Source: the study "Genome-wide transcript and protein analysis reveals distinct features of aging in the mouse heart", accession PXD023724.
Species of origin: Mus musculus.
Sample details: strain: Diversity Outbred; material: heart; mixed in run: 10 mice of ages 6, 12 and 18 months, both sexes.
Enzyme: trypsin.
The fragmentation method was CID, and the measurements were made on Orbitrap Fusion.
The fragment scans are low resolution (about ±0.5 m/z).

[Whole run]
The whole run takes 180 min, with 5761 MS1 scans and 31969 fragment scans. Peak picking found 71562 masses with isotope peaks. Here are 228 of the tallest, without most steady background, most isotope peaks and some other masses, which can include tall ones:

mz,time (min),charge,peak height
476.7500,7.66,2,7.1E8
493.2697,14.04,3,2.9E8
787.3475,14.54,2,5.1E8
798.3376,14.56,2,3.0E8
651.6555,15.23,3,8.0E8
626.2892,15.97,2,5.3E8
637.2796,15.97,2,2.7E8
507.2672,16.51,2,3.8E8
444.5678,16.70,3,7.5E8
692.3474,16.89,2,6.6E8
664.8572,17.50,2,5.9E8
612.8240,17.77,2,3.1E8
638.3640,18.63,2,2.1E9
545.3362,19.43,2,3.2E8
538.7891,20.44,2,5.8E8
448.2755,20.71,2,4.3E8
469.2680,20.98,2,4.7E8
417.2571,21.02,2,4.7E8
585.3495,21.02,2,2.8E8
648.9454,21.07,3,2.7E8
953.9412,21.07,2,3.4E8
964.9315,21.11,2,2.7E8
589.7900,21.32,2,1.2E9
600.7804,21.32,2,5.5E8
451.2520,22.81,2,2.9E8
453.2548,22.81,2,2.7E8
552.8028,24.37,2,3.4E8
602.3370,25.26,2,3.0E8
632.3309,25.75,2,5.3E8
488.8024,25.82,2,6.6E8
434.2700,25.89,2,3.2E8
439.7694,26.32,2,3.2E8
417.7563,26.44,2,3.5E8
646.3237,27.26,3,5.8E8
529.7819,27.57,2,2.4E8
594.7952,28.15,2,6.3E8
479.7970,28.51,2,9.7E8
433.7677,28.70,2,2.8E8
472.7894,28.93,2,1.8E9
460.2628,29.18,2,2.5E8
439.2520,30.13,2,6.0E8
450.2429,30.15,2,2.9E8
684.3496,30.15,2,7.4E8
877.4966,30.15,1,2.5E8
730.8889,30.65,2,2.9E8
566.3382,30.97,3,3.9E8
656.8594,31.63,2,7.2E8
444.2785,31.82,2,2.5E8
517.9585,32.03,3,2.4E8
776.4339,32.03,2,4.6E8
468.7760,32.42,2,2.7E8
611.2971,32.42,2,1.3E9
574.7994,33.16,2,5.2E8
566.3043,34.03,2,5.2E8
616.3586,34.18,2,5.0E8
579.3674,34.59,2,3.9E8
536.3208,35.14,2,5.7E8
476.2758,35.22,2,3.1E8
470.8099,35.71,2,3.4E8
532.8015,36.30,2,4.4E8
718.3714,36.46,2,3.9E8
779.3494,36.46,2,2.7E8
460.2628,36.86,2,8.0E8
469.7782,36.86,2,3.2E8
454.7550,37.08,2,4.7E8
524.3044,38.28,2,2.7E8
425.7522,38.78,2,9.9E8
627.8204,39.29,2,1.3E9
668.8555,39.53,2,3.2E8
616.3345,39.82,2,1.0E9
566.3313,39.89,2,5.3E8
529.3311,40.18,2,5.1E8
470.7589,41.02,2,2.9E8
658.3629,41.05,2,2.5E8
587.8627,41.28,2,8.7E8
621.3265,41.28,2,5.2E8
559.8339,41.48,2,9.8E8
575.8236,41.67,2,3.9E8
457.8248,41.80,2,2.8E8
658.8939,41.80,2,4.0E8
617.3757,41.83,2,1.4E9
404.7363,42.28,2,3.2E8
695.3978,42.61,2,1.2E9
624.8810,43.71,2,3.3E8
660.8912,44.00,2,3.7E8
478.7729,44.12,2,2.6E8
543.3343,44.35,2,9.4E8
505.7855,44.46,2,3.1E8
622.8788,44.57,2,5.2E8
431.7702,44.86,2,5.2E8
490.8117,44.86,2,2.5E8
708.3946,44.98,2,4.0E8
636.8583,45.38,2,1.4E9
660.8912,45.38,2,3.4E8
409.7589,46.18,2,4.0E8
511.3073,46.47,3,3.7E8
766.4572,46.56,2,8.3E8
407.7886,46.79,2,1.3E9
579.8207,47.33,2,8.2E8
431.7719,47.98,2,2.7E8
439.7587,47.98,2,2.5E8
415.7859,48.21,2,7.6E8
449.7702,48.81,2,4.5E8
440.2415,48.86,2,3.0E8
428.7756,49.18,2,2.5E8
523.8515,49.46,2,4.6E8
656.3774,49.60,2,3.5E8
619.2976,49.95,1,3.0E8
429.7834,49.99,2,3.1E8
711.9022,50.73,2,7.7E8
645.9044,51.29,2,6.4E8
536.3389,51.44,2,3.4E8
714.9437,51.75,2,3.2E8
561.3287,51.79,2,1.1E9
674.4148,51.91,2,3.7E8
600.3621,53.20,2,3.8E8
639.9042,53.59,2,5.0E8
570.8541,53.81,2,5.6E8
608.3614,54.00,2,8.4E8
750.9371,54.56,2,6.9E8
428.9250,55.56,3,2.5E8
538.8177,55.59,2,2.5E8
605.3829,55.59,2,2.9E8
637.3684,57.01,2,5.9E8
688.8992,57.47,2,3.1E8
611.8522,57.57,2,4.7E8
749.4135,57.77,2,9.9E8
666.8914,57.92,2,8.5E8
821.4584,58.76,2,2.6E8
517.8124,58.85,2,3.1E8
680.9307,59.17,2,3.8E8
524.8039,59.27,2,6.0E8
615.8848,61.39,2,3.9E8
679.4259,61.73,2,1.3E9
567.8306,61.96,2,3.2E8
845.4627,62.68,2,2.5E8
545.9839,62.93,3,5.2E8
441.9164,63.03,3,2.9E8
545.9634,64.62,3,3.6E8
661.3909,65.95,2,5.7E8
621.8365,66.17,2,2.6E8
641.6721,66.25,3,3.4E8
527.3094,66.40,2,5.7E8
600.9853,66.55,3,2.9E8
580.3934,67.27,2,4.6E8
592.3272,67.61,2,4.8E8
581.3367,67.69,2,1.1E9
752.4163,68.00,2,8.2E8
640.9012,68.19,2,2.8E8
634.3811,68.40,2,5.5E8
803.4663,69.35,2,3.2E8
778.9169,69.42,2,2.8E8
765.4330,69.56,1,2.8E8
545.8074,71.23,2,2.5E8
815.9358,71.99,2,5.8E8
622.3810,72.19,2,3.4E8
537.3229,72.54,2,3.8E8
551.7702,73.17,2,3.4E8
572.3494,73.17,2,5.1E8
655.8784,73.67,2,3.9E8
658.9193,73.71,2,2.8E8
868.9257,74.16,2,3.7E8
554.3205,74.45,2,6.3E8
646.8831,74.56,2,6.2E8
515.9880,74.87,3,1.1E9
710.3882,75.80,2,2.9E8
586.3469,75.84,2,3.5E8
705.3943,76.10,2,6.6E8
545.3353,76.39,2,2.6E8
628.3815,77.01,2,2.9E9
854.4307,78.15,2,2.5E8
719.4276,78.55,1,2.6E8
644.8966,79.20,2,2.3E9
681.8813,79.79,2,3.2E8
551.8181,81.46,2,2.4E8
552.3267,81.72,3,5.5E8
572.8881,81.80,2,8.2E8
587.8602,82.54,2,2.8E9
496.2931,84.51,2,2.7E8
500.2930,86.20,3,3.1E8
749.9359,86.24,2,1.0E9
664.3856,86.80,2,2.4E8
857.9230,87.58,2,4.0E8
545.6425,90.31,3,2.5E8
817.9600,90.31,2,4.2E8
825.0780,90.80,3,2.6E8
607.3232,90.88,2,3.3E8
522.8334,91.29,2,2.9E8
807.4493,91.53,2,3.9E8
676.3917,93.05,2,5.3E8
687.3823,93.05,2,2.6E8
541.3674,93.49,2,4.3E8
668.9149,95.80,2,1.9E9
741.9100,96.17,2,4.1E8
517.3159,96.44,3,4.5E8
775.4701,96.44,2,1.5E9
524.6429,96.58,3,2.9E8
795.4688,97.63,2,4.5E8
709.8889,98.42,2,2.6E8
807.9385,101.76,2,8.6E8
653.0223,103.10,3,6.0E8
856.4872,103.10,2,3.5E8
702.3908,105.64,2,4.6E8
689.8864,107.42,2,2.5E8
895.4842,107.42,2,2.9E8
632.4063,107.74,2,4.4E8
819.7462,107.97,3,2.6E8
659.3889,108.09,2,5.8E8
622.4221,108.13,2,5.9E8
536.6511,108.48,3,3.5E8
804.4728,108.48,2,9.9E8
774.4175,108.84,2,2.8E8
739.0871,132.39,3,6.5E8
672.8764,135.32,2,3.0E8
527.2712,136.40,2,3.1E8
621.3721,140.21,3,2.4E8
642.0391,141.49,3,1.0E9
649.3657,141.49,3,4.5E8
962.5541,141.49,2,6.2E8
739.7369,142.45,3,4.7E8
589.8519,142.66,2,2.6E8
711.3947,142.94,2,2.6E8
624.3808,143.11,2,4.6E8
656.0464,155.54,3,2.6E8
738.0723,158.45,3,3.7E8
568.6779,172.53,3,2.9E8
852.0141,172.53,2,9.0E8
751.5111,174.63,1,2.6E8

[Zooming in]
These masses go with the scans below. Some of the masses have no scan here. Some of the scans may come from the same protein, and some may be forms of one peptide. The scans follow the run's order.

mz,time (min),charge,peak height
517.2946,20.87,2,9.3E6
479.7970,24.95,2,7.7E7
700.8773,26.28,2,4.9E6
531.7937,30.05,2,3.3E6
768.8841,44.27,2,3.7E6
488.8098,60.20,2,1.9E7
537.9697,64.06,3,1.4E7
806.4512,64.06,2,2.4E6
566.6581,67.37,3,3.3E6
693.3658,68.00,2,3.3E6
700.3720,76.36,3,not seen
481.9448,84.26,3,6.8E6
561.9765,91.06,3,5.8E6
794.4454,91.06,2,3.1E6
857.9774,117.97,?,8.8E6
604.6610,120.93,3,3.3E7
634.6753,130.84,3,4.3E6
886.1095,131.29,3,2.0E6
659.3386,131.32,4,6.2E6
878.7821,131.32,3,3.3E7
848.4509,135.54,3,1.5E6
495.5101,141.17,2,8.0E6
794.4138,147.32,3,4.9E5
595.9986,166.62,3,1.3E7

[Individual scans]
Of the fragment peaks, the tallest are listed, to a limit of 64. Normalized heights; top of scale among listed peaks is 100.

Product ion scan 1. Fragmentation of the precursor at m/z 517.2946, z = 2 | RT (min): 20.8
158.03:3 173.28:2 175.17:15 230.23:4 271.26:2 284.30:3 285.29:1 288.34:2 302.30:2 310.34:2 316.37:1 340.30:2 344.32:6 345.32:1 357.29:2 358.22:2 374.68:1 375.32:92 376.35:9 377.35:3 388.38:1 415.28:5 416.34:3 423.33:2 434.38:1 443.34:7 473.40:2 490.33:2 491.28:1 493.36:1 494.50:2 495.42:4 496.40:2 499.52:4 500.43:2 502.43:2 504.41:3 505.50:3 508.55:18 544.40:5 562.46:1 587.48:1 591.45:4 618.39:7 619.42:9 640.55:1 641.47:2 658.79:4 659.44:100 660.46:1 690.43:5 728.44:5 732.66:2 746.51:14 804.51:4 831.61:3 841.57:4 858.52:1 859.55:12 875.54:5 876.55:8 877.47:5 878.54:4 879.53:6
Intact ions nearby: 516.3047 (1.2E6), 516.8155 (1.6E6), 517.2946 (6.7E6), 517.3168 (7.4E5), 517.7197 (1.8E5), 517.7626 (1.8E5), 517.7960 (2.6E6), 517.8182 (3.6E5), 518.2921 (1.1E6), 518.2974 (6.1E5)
Peak assignments:
  175.17 y1
  288.34 y2
  344.32 b1
  358.22 y3-NH3
  375.32 y3
  376.35 y3 M+1
  415.28 a2
  443.34 b2
  490.33 y4
  508.55 prec-H2O²⁺
  544.40 b3
  591.45 y5
  641.47 b4-H2O
  659.44 b4
  660.46 b4 M+1
  690.43 y6
  728.44 b5-H2O
  746.51 b5
  841.57 b6-H2O
  859.55 b6
Candidate: [TMT6plex]-NVTDSLR
Estimated confidence: 0.99
Lower-ranked matches: none in contention
From: Oxysterol-binding protein-related protein 11 (Osbpl11, Q8CI95)

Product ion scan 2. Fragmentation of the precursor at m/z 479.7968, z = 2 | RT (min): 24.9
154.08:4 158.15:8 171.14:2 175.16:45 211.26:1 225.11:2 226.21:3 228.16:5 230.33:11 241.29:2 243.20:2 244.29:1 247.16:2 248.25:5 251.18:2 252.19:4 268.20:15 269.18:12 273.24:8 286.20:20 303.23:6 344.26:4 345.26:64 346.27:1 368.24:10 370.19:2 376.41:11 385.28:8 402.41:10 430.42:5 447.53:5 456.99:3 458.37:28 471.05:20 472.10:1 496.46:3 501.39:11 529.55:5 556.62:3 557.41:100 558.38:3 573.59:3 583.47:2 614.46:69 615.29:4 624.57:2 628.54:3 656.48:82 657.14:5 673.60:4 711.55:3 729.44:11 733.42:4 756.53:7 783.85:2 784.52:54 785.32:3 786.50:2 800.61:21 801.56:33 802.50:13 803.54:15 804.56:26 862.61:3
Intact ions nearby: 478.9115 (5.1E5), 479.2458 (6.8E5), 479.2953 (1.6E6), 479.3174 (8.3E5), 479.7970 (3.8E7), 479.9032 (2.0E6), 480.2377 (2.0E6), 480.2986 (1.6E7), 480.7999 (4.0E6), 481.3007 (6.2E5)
Peak assignments:
  158.15 y1-NH3
  175.16 y1
  345.26 y3 or b1
  385.28 b2-NH3
  402.41 b2
  458.37 y4
  471.05 prec-H2O²⁺
  501.39 b3
  557.41 y5
  558.38 y5 M+1
  614.46 y6
  615.29 y6 M+1
  756.53 a6
  784.52 b6
Candidate: [TMT6plex]-DGVLLGR
Estimated confidence: 0.75
Lower-ranked matches: none in contention
From: Uncharacterized protein (Tbcel, Q3U524), if the peptide is right

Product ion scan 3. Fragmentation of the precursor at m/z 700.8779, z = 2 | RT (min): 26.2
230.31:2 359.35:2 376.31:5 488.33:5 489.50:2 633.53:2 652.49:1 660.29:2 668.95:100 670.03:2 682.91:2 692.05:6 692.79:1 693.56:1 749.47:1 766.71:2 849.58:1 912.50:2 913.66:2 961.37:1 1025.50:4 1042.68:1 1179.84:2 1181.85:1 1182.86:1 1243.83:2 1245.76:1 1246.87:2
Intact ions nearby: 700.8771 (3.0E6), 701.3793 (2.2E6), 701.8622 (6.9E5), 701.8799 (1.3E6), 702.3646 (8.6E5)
Peak assignments:
  376.31 y1
  488.33 b2
  489.50 y2
  652.49 y3
  692.05 prec-H2O²⁺
  912.50 b5
  1025.50 b6
Candidate: [TMT6plex]-EEM[Oxidation]NYIK[TMT6plex]
Estimated confidence: 0.99
Lower-ranked matches: none in contention
From: Myocardial zonula adherens protein (Myzap, Q3UIJ9)

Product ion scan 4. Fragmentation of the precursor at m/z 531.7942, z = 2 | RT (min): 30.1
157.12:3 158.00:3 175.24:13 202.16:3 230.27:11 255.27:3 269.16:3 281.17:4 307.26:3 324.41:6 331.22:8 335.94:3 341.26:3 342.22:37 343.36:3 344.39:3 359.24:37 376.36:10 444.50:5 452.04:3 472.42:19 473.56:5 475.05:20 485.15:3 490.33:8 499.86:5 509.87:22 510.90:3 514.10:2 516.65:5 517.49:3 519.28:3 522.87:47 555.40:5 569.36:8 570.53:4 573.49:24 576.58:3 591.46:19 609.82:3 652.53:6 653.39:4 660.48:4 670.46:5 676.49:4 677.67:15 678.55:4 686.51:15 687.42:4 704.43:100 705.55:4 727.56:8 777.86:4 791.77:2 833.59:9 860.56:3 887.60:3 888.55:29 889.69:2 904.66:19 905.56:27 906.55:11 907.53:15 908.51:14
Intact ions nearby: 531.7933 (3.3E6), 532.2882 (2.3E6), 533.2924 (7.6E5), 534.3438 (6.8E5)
Peak assignments:
  157.12 y1-H2O
  175.24 y1
  331.22 a1
  341.26 y3-H2O
  342.22 y3-NH3
  359.24 y3 or b1
  472.42 b2
  473.56 b2 M+1
  490.33 y4
  522.87 prec-H2O²⁺
  555.40 b3-H2O
  573.49 b3
  591.46 y5
  676.49 a4
  686.51 b4-H2O or y6-H2O
  704.43 y6
  705.55 y6 M+1
  860.56 a6
  888.55 b6
  889.69 b6 M+1
Candidate: [TMT6plex]-EITMPSR
Estimated confidence: 0.90
Lower-ranked matches: none in contention
From: Myocardial zonula adherens protein (Myzap, Q3UIJ9)

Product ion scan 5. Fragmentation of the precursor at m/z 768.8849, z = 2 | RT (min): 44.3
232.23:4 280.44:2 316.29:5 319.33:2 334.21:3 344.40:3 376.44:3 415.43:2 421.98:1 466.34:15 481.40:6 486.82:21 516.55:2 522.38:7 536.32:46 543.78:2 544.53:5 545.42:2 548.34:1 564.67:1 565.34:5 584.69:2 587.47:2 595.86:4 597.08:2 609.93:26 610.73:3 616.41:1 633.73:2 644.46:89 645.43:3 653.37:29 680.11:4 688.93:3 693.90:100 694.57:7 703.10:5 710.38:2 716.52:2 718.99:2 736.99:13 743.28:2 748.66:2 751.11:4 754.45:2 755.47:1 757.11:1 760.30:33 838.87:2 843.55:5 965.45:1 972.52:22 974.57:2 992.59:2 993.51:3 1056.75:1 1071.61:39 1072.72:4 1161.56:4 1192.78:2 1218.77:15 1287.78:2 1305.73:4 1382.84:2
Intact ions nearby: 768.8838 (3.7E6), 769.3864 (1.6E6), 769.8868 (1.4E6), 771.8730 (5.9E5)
Peak assignments:
  232.23 y2
  316.29 a1
  319.33 y3
  344.40 b1
  466.34 y4
  481.40 b2
  486.82 b6²⁺
  536.32 b7²⁺
  565.34 y5
  609.93 b8²⁺
  644.46 b3
  645.43 b3 M+1
  653.37 b9²⁺
  693.90 b10-H2O²⁺
  703.10 b10²⁺
  760.30 prec-H2O²⁺
  843.55 b5
  972.52 b6
  1071.61 b7
  1072.72 b7 M+1
  1218.77 b8
  1287.78 b9-H2O
  1305.73 b9
Candidate: [TMT6plex]-NHYQAEVFSVN
Estimated confidence: 0.99
Lower-ranked matches: none in contention
From: Alpha-1-antitrypsin 1-1 (Serpina1a, P07758) (or a close relative)

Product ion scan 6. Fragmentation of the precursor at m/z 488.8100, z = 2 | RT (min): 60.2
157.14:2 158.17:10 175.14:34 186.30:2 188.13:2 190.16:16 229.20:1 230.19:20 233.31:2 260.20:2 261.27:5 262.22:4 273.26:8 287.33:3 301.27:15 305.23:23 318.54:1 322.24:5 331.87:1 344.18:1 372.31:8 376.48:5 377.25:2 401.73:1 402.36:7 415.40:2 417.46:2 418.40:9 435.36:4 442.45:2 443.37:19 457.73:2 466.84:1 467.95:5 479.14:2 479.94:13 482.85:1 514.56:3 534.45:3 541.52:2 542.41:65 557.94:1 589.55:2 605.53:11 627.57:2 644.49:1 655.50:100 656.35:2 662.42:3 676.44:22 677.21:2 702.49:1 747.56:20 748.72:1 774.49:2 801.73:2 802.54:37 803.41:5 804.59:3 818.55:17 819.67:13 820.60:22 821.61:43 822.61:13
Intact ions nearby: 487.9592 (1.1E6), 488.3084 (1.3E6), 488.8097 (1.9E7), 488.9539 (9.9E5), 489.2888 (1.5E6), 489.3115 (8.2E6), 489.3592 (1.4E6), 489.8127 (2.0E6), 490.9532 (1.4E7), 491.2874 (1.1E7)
Peak assignments:
  158.17 y1-NH3
  175.14 y1
  273.26 a1
  301.27 b1
  305.23 y2-NH3
  322.24 y2
  372.31 b2
  415.40 a3
  418.40 y3-NH3
  435.36 y3
  443.37 b3
  479.94 prec-H2O²⁺
  534.45 y4
  542.41 b4
  605.53 y5
  655.50 b5
  656.35 b5 M+1
  676.44 y6
  802.54 b6
  803.41 b6 M+1
Candidate: [TMT6plex]-AAAVLFR
Estimated confidence: 0.99
Lower-ranked matches: none in contention
From: Junction plakoglobin (Jup, Q02257) (or a close relative)

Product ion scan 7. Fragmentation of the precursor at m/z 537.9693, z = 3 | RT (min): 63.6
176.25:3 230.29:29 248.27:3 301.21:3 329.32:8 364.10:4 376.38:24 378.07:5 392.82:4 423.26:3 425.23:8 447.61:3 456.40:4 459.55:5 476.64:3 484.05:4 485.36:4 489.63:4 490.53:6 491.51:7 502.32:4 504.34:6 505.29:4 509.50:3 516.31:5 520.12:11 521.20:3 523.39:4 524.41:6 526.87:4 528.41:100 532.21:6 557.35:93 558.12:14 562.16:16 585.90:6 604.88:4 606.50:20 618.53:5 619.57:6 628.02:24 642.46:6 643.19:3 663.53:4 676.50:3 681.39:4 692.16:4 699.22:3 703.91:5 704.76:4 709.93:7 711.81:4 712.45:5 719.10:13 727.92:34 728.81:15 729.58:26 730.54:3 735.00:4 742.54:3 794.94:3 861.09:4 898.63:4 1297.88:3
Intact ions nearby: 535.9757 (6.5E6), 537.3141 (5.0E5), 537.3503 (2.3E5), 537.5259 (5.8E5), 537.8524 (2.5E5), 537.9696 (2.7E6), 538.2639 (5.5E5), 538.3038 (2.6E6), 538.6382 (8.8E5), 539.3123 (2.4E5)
Peak assignments:
  329.32 b1
  376.38 y1
  528.41 y7²⁺
  557.35 b3
  585.90 y8²⁺
  606.50 y3
  642.46 y9²⁺
  742.54 b5
Candidate: [TMT6plex]-VLDNAIETEK[TMT6plex] plus a sodium ion in place of a proton (+21.982 Da), site not determined
Estimated confidence: 0.90
Lower-ranked matches: none in contention
From: Spectrin beta chain, non-erythrocytic 1 (Sptbn1, Q62261)

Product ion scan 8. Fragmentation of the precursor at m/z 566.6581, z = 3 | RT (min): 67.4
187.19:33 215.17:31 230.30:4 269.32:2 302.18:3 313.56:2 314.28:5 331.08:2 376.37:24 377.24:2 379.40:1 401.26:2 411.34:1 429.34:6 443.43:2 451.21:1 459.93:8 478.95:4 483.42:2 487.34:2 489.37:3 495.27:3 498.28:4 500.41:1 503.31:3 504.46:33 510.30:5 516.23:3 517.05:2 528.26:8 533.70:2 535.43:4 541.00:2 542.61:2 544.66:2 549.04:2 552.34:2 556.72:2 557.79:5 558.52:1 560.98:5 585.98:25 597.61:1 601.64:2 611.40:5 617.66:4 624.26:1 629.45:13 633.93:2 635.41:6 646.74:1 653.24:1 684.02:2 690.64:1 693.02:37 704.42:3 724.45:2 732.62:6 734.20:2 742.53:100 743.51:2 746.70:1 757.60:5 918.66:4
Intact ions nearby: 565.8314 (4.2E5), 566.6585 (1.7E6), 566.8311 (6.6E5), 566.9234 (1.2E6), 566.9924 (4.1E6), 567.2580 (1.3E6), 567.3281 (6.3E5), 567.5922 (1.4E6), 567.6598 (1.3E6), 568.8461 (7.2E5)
Peak assignments:
  187.19 a2
  215.17 b2
  314.28 b3
  376.37 y1
  377.24 y1 M+1
  429.34 b4
  478.95 y6²⁺
  489.37 y2
  510.30 b5-H2O
  528.26 b5 or b10-H2O²⁺
  535.43 y7²⁺
  585.98 y8²⁺
  611.40 b6-H2O
  629.45 b6
  635.41 y9²⁺
  693.02 y10²⁺
  742.53 b7 or y11²⁺
Candidate: TLVDVTLENSHIK[TMT6plex]
Estimated confidence: 0.99
Lower-ranked matches: none in contention
From: Myocardial zonula adherens protein (Myzap, Q3UIJ9)

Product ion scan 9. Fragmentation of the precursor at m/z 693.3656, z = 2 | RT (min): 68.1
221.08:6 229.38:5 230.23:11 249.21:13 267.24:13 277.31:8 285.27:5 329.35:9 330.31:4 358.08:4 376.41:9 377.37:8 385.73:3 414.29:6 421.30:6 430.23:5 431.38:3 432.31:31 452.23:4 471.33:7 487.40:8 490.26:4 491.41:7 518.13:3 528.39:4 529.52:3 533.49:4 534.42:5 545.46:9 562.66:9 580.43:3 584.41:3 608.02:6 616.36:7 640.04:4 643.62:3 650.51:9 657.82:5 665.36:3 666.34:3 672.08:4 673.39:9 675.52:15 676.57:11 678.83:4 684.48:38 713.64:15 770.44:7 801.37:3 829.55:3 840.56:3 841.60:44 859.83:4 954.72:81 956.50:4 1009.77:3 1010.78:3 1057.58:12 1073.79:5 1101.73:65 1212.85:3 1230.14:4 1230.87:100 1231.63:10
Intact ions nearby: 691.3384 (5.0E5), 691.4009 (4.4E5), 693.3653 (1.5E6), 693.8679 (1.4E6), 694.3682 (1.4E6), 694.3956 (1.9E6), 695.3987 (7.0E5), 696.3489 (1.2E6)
Peak assignments:
  267.24 y2-H2O
  285.27 y2
  329.35 b1
  414.29 y3-H2O
  430.23 b2
  432.31 y3
  487.40 b3
  545.46 y4
  584.41 b4
  616.36 y5
  673.39 y6
  684.48 prec-H2O²⁺
  713.64 b5
  770.44 b6
  841.60 b7
  954.72 b8
  956.50 y9
  1057.58 y10
  1073.79 a9
  1101.73 b9
  1212.85 b10-H2O
  1230.87 b10
Candidate: [TMT6plex]-VTGPEGALFEH
Estimated confidence: 0.99
Lower-ranked matches: none in contention
From: Gamma-sarcoglycan (Sgcg, P82348)

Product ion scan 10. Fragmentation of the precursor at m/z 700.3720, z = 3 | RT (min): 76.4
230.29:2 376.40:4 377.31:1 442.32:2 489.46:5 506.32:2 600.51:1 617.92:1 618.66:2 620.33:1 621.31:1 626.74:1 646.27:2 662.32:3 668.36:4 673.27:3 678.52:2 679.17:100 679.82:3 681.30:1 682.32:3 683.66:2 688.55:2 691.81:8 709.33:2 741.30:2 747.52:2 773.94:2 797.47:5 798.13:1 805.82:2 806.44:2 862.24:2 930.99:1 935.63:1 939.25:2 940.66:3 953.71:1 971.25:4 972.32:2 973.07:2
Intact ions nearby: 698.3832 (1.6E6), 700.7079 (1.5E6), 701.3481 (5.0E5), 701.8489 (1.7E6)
Peak assignments:
  376.40 y1
  489.46 y2
  506.32 b2
Candidate: [TMT6plex]-M[Oxidation]EPAVSSQAAIEELK[TMT6plex] and a sodium ion in place of a proton (+21.982 Da), position not fixed by the fragments
Estimated confidence: 0.40
Lower-ranked matches: none in contention
From: SH3 domain-containing kinase-binding protein 1 (Sh3kbp1, Q8R550), if the peptide is right

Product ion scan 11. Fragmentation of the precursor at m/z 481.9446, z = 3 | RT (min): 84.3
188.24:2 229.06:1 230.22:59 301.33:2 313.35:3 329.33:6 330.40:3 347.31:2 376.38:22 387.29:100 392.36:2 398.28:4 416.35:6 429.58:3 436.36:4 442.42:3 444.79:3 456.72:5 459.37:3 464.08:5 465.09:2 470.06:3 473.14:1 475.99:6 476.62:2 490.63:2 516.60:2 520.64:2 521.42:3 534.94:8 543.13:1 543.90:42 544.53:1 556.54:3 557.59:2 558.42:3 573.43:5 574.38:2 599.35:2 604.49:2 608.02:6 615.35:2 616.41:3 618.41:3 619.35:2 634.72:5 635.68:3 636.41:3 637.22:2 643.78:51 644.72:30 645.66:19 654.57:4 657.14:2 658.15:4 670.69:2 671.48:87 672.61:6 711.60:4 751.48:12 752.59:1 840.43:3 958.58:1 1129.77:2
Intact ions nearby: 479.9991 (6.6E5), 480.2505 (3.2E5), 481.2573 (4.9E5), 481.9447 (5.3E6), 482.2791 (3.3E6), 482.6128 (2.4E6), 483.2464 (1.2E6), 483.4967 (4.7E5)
Peak assignments:
  301.33 a1
  329.33 b1
  347.31 b4²⁺
  376.38 y1
  442.42 b2
  444.79 y5²⁺
  534.94 b7²⁺
  556.54 b3
  558.42 y7²⁺
  751.48 y4
  752.59 y4 M+1
  840.43 b5
Candidate: [TMT6plex]-VINDFVEK[TMT6plex] + a sodium ion in place of a proton (+21.982 Da) (site open)
Estimated confidence: 0.40
Lower-ranked matches: none in contention
From: Alpha-1-antitrypsin 1-1 (Serpina1a, P07758) (or a close relative), if the peptide is right

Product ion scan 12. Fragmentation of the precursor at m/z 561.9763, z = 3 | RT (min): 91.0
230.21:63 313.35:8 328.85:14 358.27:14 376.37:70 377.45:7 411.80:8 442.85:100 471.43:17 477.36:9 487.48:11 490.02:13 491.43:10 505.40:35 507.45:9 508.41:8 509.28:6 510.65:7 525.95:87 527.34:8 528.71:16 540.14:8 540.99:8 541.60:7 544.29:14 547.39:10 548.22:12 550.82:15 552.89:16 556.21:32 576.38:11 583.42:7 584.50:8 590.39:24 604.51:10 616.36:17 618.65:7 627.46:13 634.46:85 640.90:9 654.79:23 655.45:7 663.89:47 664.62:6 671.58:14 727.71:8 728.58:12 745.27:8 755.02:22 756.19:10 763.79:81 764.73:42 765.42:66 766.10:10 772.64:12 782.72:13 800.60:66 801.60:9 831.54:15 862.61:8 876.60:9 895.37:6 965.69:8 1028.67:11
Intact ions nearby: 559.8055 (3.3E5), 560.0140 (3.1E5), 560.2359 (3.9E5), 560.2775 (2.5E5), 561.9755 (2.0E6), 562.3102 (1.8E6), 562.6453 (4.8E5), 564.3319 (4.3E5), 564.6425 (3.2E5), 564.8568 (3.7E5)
Peak assignments:
  358.27 b1
  376.37 y1
  377.45 y1 M+1
  442.85 y5²⁺
  471.43 b2
  505.40 y2
  507.45 y6²⁺
  525.95 b7²⁺
  550.82 y7²⁺
  556.21 prec-H2O³⁺
  584.50 b3
  590.39 b8²⁺
  634.46 y3
  663.89 y9²⁺
  671.58 b4
  800.60 b5
  801.60 b5 M+1
Candidate: [TMT6plex]-QLLSELDEEK[TMT6plex], carrying a sodium ion in place of a proton (+21.982 Da) at an undetermined site
Estimated confidence: 0.90
Lower-ranked matches: none in contention
From: SH3 domain-containing kinase-binding protein 1 (Sh3kbp1, Q8R550)

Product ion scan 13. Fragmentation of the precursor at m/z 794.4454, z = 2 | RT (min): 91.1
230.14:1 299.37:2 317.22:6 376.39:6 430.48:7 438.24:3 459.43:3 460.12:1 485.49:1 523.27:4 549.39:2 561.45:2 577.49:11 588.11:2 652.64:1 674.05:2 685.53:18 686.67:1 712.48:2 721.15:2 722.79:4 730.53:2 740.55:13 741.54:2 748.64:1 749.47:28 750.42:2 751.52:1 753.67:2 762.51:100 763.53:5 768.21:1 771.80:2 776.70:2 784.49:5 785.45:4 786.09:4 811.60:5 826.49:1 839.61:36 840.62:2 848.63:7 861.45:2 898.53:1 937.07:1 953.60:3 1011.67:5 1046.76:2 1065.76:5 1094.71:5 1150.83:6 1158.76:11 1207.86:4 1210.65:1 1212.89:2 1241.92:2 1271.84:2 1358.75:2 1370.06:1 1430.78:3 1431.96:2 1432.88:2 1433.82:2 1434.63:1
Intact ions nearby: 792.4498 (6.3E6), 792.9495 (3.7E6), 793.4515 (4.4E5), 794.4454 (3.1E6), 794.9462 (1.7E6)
Peak assignments:
  317.22 b1
  376.39 y1
  430.48 b2
  577.49 b3
  712.48 a4
  740.55 b4
  741.54 b4 M+1
  749.47 y4
  750.42 y4 M+1
  811.60 a5
  839.61 b5
  840.62 b5 M+1
  848.63 y5
  1011.67 y6
  1065.76 b7
  1158.76 y7
  1271.84 y8
Candidate: [TMT6plex]-SIFYVPEM[Oxidation]K[TMT6plex]
Estimated confidence: 0.99
Lower-ranked matches: none in contention
From: Heat shock protein 75 kDa, mitochondrial (Trap1, Q9CQN1)

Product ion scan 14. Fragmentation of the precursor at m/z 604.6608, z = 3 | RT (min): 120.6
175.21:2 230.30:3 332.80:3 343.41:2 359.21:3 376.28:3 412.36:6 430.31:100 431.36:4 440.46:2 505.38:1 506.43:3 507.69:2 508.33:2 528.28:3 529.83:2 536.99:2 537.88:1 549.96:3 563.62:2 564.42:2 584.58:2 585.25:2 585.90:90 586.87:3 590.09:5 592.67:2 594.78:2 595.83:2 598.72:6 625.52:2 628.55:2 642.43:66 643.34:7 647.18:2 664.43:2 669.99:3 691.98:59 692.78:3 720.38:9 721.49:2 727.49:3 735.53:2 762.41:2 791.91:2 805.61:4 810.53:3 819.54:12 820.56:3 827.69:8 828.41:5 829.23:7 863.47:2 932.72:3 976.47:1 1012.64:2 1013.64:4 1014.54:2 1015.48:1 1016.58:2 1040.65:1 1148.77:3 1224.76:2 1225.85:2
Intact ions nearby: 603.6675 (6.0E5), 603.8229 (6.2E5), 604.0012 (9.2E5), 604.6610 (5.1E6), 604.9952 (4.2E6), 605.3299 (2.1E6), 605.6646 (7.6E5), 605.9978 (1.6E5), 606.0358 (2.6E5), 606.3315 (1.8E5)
Peak assignments:
  175.21 y1
  332.80 y6²⁺
  343.41 b1
  359.21 y3
  412.36 y4-H2O
  430.31 y4
  431.36 y4 M+1
  506.43 b2
  691.98 b10²⁺
  720.38 b4
  721.49 b4 M+1
  727.49 b11²⁺
  735.53 y13²⁺
  810.53 b13-H2O²⁺
  819.54 b5 or b13²⁺
  932.72 b6
  1148.77 b8
Candidate: [TMT6plex]-LYTLVLTDPDAPSR with a sodium ion in place of a proton (+21.982 Da) (unlocalised)
Estimated confidence: 0.90
Lower-ranked matches: none in contention
From: Phosphatidylethanolamine-binding protein 1 (Pebp1, P70296)

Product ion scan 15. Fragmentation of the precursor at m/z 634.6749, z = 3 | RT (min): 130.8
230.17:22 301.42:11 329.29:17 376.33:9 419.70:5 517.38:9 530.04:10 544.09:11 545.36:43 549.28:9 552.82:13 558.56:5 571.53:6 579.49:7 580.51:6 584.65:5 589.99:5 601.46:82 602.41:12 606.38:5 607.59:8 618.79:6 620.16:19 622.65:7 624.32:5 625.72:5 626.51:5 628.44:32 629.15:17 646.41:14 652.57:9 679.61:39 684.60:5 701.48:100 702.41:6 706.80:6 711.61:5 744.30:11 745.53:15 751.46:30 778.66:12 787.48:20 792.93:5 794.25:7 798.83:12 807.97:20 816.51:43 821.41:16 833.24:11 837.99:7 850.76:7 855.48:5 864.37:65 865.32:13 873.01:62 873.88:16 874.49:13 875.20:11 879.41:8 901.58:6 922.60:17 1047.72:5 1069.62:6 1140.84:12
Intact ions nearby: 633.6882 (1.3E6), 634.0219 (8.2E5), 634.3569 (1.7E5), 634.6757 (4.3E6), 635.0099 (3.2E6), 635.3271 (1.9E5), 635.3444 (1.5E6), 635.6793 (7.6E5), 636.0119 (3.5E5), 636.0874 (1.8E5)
Peak assignments:
  329.29 b1
  419.70 y7²⁺
  517.38 a3
  544.09 y9²⁺
  545.36 b3
  579.49 y10²⁺
  601.46 b9²⁺
  602.41 y5
  646.41 b4
  679.61 y12²⁺
  701.48 y6
  702.41 y6 M+1
  744.30 y13²⁺
  745.53 b5
  751.46 b12²⁺
  778.66 y14-H2O²⁺
  787.48 y14²⁺
  807.97 b13²⁺
  816.51 b6
  821.41 y7-NH3
  855.48 b14-H2O²⁺
  864.37 b14²⁺
  1069.62 y9-NH3
Candidate: [TMT6plex]-VSETVAFTDVNSILR + a sodium ion in place of a proton (+21.982 Da) (site open)
Estimated confidence: 0.90
Lower-ranked matches: none in contention
From: Bifunctional glutamate/proline--tRNA ligase (Eprs1, Q8CGC7)

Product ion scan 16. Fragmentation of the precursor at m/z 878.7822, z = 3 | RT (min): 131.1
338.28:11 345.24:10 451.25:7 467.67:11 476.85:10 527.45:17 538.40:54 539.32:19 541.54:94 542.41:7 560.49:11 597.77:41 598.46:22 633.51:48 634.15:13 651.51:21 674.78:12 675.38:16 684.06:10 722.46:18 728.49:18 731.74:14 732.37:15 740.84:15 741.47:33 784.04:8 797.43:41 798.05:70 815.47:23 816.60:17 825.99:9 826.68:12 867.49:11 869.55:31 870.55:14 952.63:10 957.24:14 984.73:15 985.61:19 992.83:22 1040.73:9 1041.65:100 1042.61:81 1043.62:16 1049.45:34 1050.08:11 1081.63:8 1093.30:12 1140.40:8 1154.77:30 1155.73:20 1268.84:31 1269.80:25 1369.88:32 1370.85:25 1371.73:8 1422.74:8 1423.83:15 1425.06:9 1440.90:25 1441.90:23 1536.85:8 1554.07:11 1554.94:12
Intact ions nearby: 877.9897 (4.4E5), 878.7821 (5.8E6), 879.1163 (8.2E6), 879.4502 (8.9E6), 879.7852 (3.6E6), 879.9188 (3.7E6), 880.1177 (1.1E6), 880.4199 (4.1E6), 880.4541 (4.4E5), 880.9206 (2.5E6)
Peak assignments:
  338.28 y2
  345.24 b1
  451.25 y3
  476.85 b7²⁺
  538.40 y4
  539.32 y4 M+1
  541.54 b8²⁺
  560.49 b3
  597.77 b9²⁺
  633.51 b10²⁺ or y5-H2O
  651.51 y5
  684.06 b11²⁺
  722.46 y6
  728.49 b5
  740.84 b12²⁺
  797.43 b13²⁺
  815.47 b6
  825.99 b14²⁺
  869.55 y7
  870.55 y7 M+1
  952.63 b7
  957.24 b16²⁺
  984.73 y8
  992.83 b17²⁺
  1041.65 y9
  1042.61 y9 M+1
  1049.45 b18²⁺
  1140.40 b20-H2O²⁺
  1154.77 y10
  1155.73 y10 M+1
  1268.84 y11
  1269.80 y11 M+1
  1369.88 y12
  1370.85 y12 M+1
  1422.74 y13-H2O
  1423.83 y13-NH3
  1440.90 y13
  1441.90 y13 M+1
  1536.85 y14-NH3
  1554.07 y14
  1554.94 y14 M+1
Candidate: [TMT6plex]-DQSPASHEIATNLGDFAISLYR
Estimated confidence: 0.99
Lower-ranked matches: none in contention
From: Alpha-1-antitrypsin 1-1 (Serpina1a, P07758) (or a close relative)

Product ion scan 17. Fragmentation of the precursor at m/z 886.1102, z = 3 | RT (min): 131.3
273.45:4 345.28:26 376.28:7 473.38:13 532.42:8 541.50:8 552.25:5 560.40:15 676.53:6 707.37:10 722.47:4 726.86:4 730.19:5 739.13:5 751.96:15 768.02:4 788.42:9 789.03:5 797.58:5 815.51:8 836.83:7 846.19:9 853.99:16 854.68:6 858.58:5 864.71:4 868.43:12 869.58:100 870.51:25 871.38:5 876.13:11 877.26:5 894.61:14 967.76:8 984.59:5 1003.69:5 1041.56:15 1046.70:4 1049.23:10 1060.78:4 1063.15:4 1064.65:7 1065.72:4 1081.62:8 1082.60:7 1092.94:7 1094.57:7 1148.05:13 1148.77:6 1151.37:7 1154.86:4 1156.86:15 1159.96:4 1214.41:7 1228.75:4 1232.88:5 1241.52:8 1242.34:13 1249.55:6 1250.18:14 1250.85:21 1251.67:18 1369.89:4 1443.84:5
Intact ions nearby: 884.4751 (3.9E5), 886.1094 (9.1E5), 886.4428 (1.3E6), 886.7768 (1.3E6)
Peak assignments: none
Candidate: not identified

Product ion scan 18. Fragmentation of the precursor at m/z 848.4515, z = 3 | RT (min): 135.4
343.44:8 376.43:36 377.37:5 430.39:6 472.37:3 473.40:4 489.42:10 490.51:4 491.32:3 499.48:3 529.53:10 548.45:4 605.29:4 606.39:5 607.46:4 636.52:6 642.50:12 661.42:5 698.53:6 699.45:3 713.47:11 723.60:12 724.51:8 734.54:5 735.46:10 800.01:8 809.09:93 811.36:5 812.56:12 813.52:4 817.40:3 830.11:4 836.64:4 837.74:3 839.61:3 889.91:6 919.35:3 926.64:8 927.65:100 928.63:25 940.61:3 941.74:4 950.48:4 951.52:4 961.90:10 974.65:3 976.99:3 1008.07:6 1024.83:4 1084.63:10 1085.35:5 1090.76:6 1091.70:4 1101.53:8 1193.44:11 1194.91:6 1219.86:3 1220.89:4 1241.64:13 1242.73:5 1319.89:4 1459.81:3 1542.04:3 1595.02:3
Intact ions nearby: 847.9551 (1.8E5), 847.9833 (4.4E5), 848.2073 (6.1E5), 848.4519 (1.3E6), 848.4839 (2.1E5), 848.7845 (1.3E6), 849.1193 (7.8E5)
Peak assignments: none
Candidate: unknown

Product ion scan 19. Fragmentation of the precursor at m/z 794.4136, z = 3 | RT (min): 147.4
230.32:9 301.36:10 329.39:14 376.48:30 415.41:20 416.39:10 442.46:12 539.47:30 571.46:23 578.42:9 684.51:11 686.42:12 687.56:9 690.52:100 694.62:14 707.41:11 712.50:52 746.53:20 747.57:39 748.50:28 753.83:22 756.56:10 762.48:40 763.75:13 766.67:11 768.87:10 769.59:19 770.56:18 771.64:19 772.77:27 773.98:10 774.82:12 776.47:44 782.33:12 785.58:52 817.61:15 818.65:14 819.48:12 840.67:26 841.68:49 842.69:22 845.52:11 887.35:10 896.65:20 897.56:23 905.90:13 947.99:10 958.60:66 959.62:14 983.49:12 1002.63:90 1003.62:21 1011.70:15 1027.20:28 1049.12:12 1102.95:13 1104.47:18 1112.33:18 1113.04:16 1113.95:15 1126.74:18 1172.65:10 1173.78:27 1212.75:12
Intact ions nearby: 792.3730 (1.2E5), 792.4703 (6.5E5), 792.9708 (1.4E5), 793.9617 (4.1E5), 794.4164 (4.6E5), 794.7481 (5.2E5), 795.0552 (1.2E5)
Peak assignments:
  301.36 a1
  329.39 b1
  442.46 b2
  571.46 b3
  690.52 y13²⁺
  712.50 b11²⁺
  756.56 y7-H2O
  768.87 b12²⁺
  845.52 y8
  905.90 y17²⁺
  947.99 b16²⁺
  958.60 y9
  959.62 y9 M+1
  983.49 b17²⁺
  1002.63 b7
  1003.62 b7 M+1
  1027.20 y19²⁺
  1104.47 b19²⁺
  1172.65 b9
Candidate: [TMT6plex]-VIESTQDLGNDLAGVMALQR, carrying a sodium ion in place of a proton (+21.982 Da) at an undetermined site
Estimated confidence: 0.90
Lower-ranked matches: none in contention
From: Spectrin beta chain, non-erythrocytic 1 (Sptbn1, Q62261)

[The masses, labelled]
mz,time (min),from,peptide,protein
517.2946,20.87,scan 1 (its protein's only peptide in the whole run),[TMT6plex]-NVTDSLR,Osbpl11 (rests on one peptide)
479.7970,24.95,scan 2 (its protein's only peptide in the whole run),[TMT6plex]-DGVLLGR (uncertain),"Tbcel, if the peptide is right (rests on one peptide)"
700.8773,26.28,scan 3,[TMT6plex]-EEM[Oxidation]NYIK[TMT6plex],Myzap
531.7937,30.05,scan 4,[TMT6plex]-EITMPSR,Myzap
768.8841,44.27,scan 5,[TMT6plex]-NHYQAEVFSVN,Serpina1a (or a close relative)
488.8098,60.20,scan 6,[TMT6plex]-AAAVLFR,Jup (or a close relative)
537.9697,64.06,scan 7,[TMT6plex]-VLDNAIETEK[TMT6plex] with a sodium ion in place of a proton (+21.982 Da) (unlocalised),Sptbn1
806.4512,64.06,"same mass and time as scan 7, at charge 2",[TMT6plex]-VLDNAIETEK[TMT6plex] with a sodium ion in place of a proton (+21.982 Da) (unlocalised),Sptbn1
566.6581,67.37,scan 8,TLVDVTLENSHIK[TMT6plex],Myzap
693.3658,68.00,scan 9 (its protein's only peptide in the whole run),[TMT6plex]-VTGPEGALFEH,Sgcg (rests on one peptide)
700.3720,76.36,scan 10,[TMT6plex]-M[Oxidation]EPAVSSQAAIEELK[TMT6plex] with a sodium ion in place of a proton (+21.982 Da) (unlocalised) (only a guess),"Sh3kbp1, if the peptide is right"
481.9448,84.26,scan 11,"[TMT6plex]-VINDFVEK[TMT6plex] plus a sodium ion in place of a proton (+21.982 Da), site not determined (only a guess)","Serpina1a (or a close relative), if the peptide is right"
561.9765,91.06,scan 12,[TMT6plex]-QLLSELDEEK[TMT6plex] with a sodium ion in place of a proton (+21.982 Da) (unlocalised),Sh3kbp1
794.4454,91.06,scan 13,[TMT6plex]-SIFYVPEM[Oxidation]K[TMT6plex],Trap1
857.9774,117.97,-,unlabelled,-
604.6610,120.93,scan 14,[TMT6plex]-LYTLVLTDPDAPSR with a sodium ion in place of a proton (+21.982 Da); the site is not settled,Pebp1
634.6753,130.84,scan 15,"[TMT6plex]-VSETVAFTDVNSILR plus a sodium ion in place of a proton (+21.982 Da), site not determined",Eprs1
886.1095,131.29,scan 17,unlabelled,-
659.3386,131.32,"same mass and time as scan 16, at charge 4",[TMT6plex]-DQSPASHEIATNLGDFAISLYR,Serpina1a (or a close relative)
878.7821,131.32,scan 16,[TMT6plex]-DQSPASHEIATNLGDFAISLYR,Serpina1a (or a close relative)
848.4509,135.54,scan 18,unlabelled,-
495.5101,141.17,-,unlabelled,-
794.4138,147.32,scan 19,[TMT6plex]-VIESTQDLGNDLAGVMALQR + a sodium ion in place of a proton (+21.982 Da) (site open),Sptbn1
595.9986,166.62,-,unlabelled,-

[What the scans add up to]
- Scans 3, 4 and 8: 3 peptides of Myocardial zonula adherens protein (Myzap, Q3UIJ9). These scans cover residues 99-105, 177-189 and 442-448 of its 466 residues.
- Scans 5 and 16: 2 peptides of Alpha-1-antitrypsin 1-1 (Serpina1a, P07758). These scans cover residues 36-57 and 154-164 of its 413 residues. Each could also come from a close relative. Scan 11 may belong here too.
- Scans 7 and 19: 2 peptides of Spectrin beta chain, non-erythrocytic 1 (Sptbn1, Q62261). These scans cover residues 293-302 and 977-996 of its 2363 residues.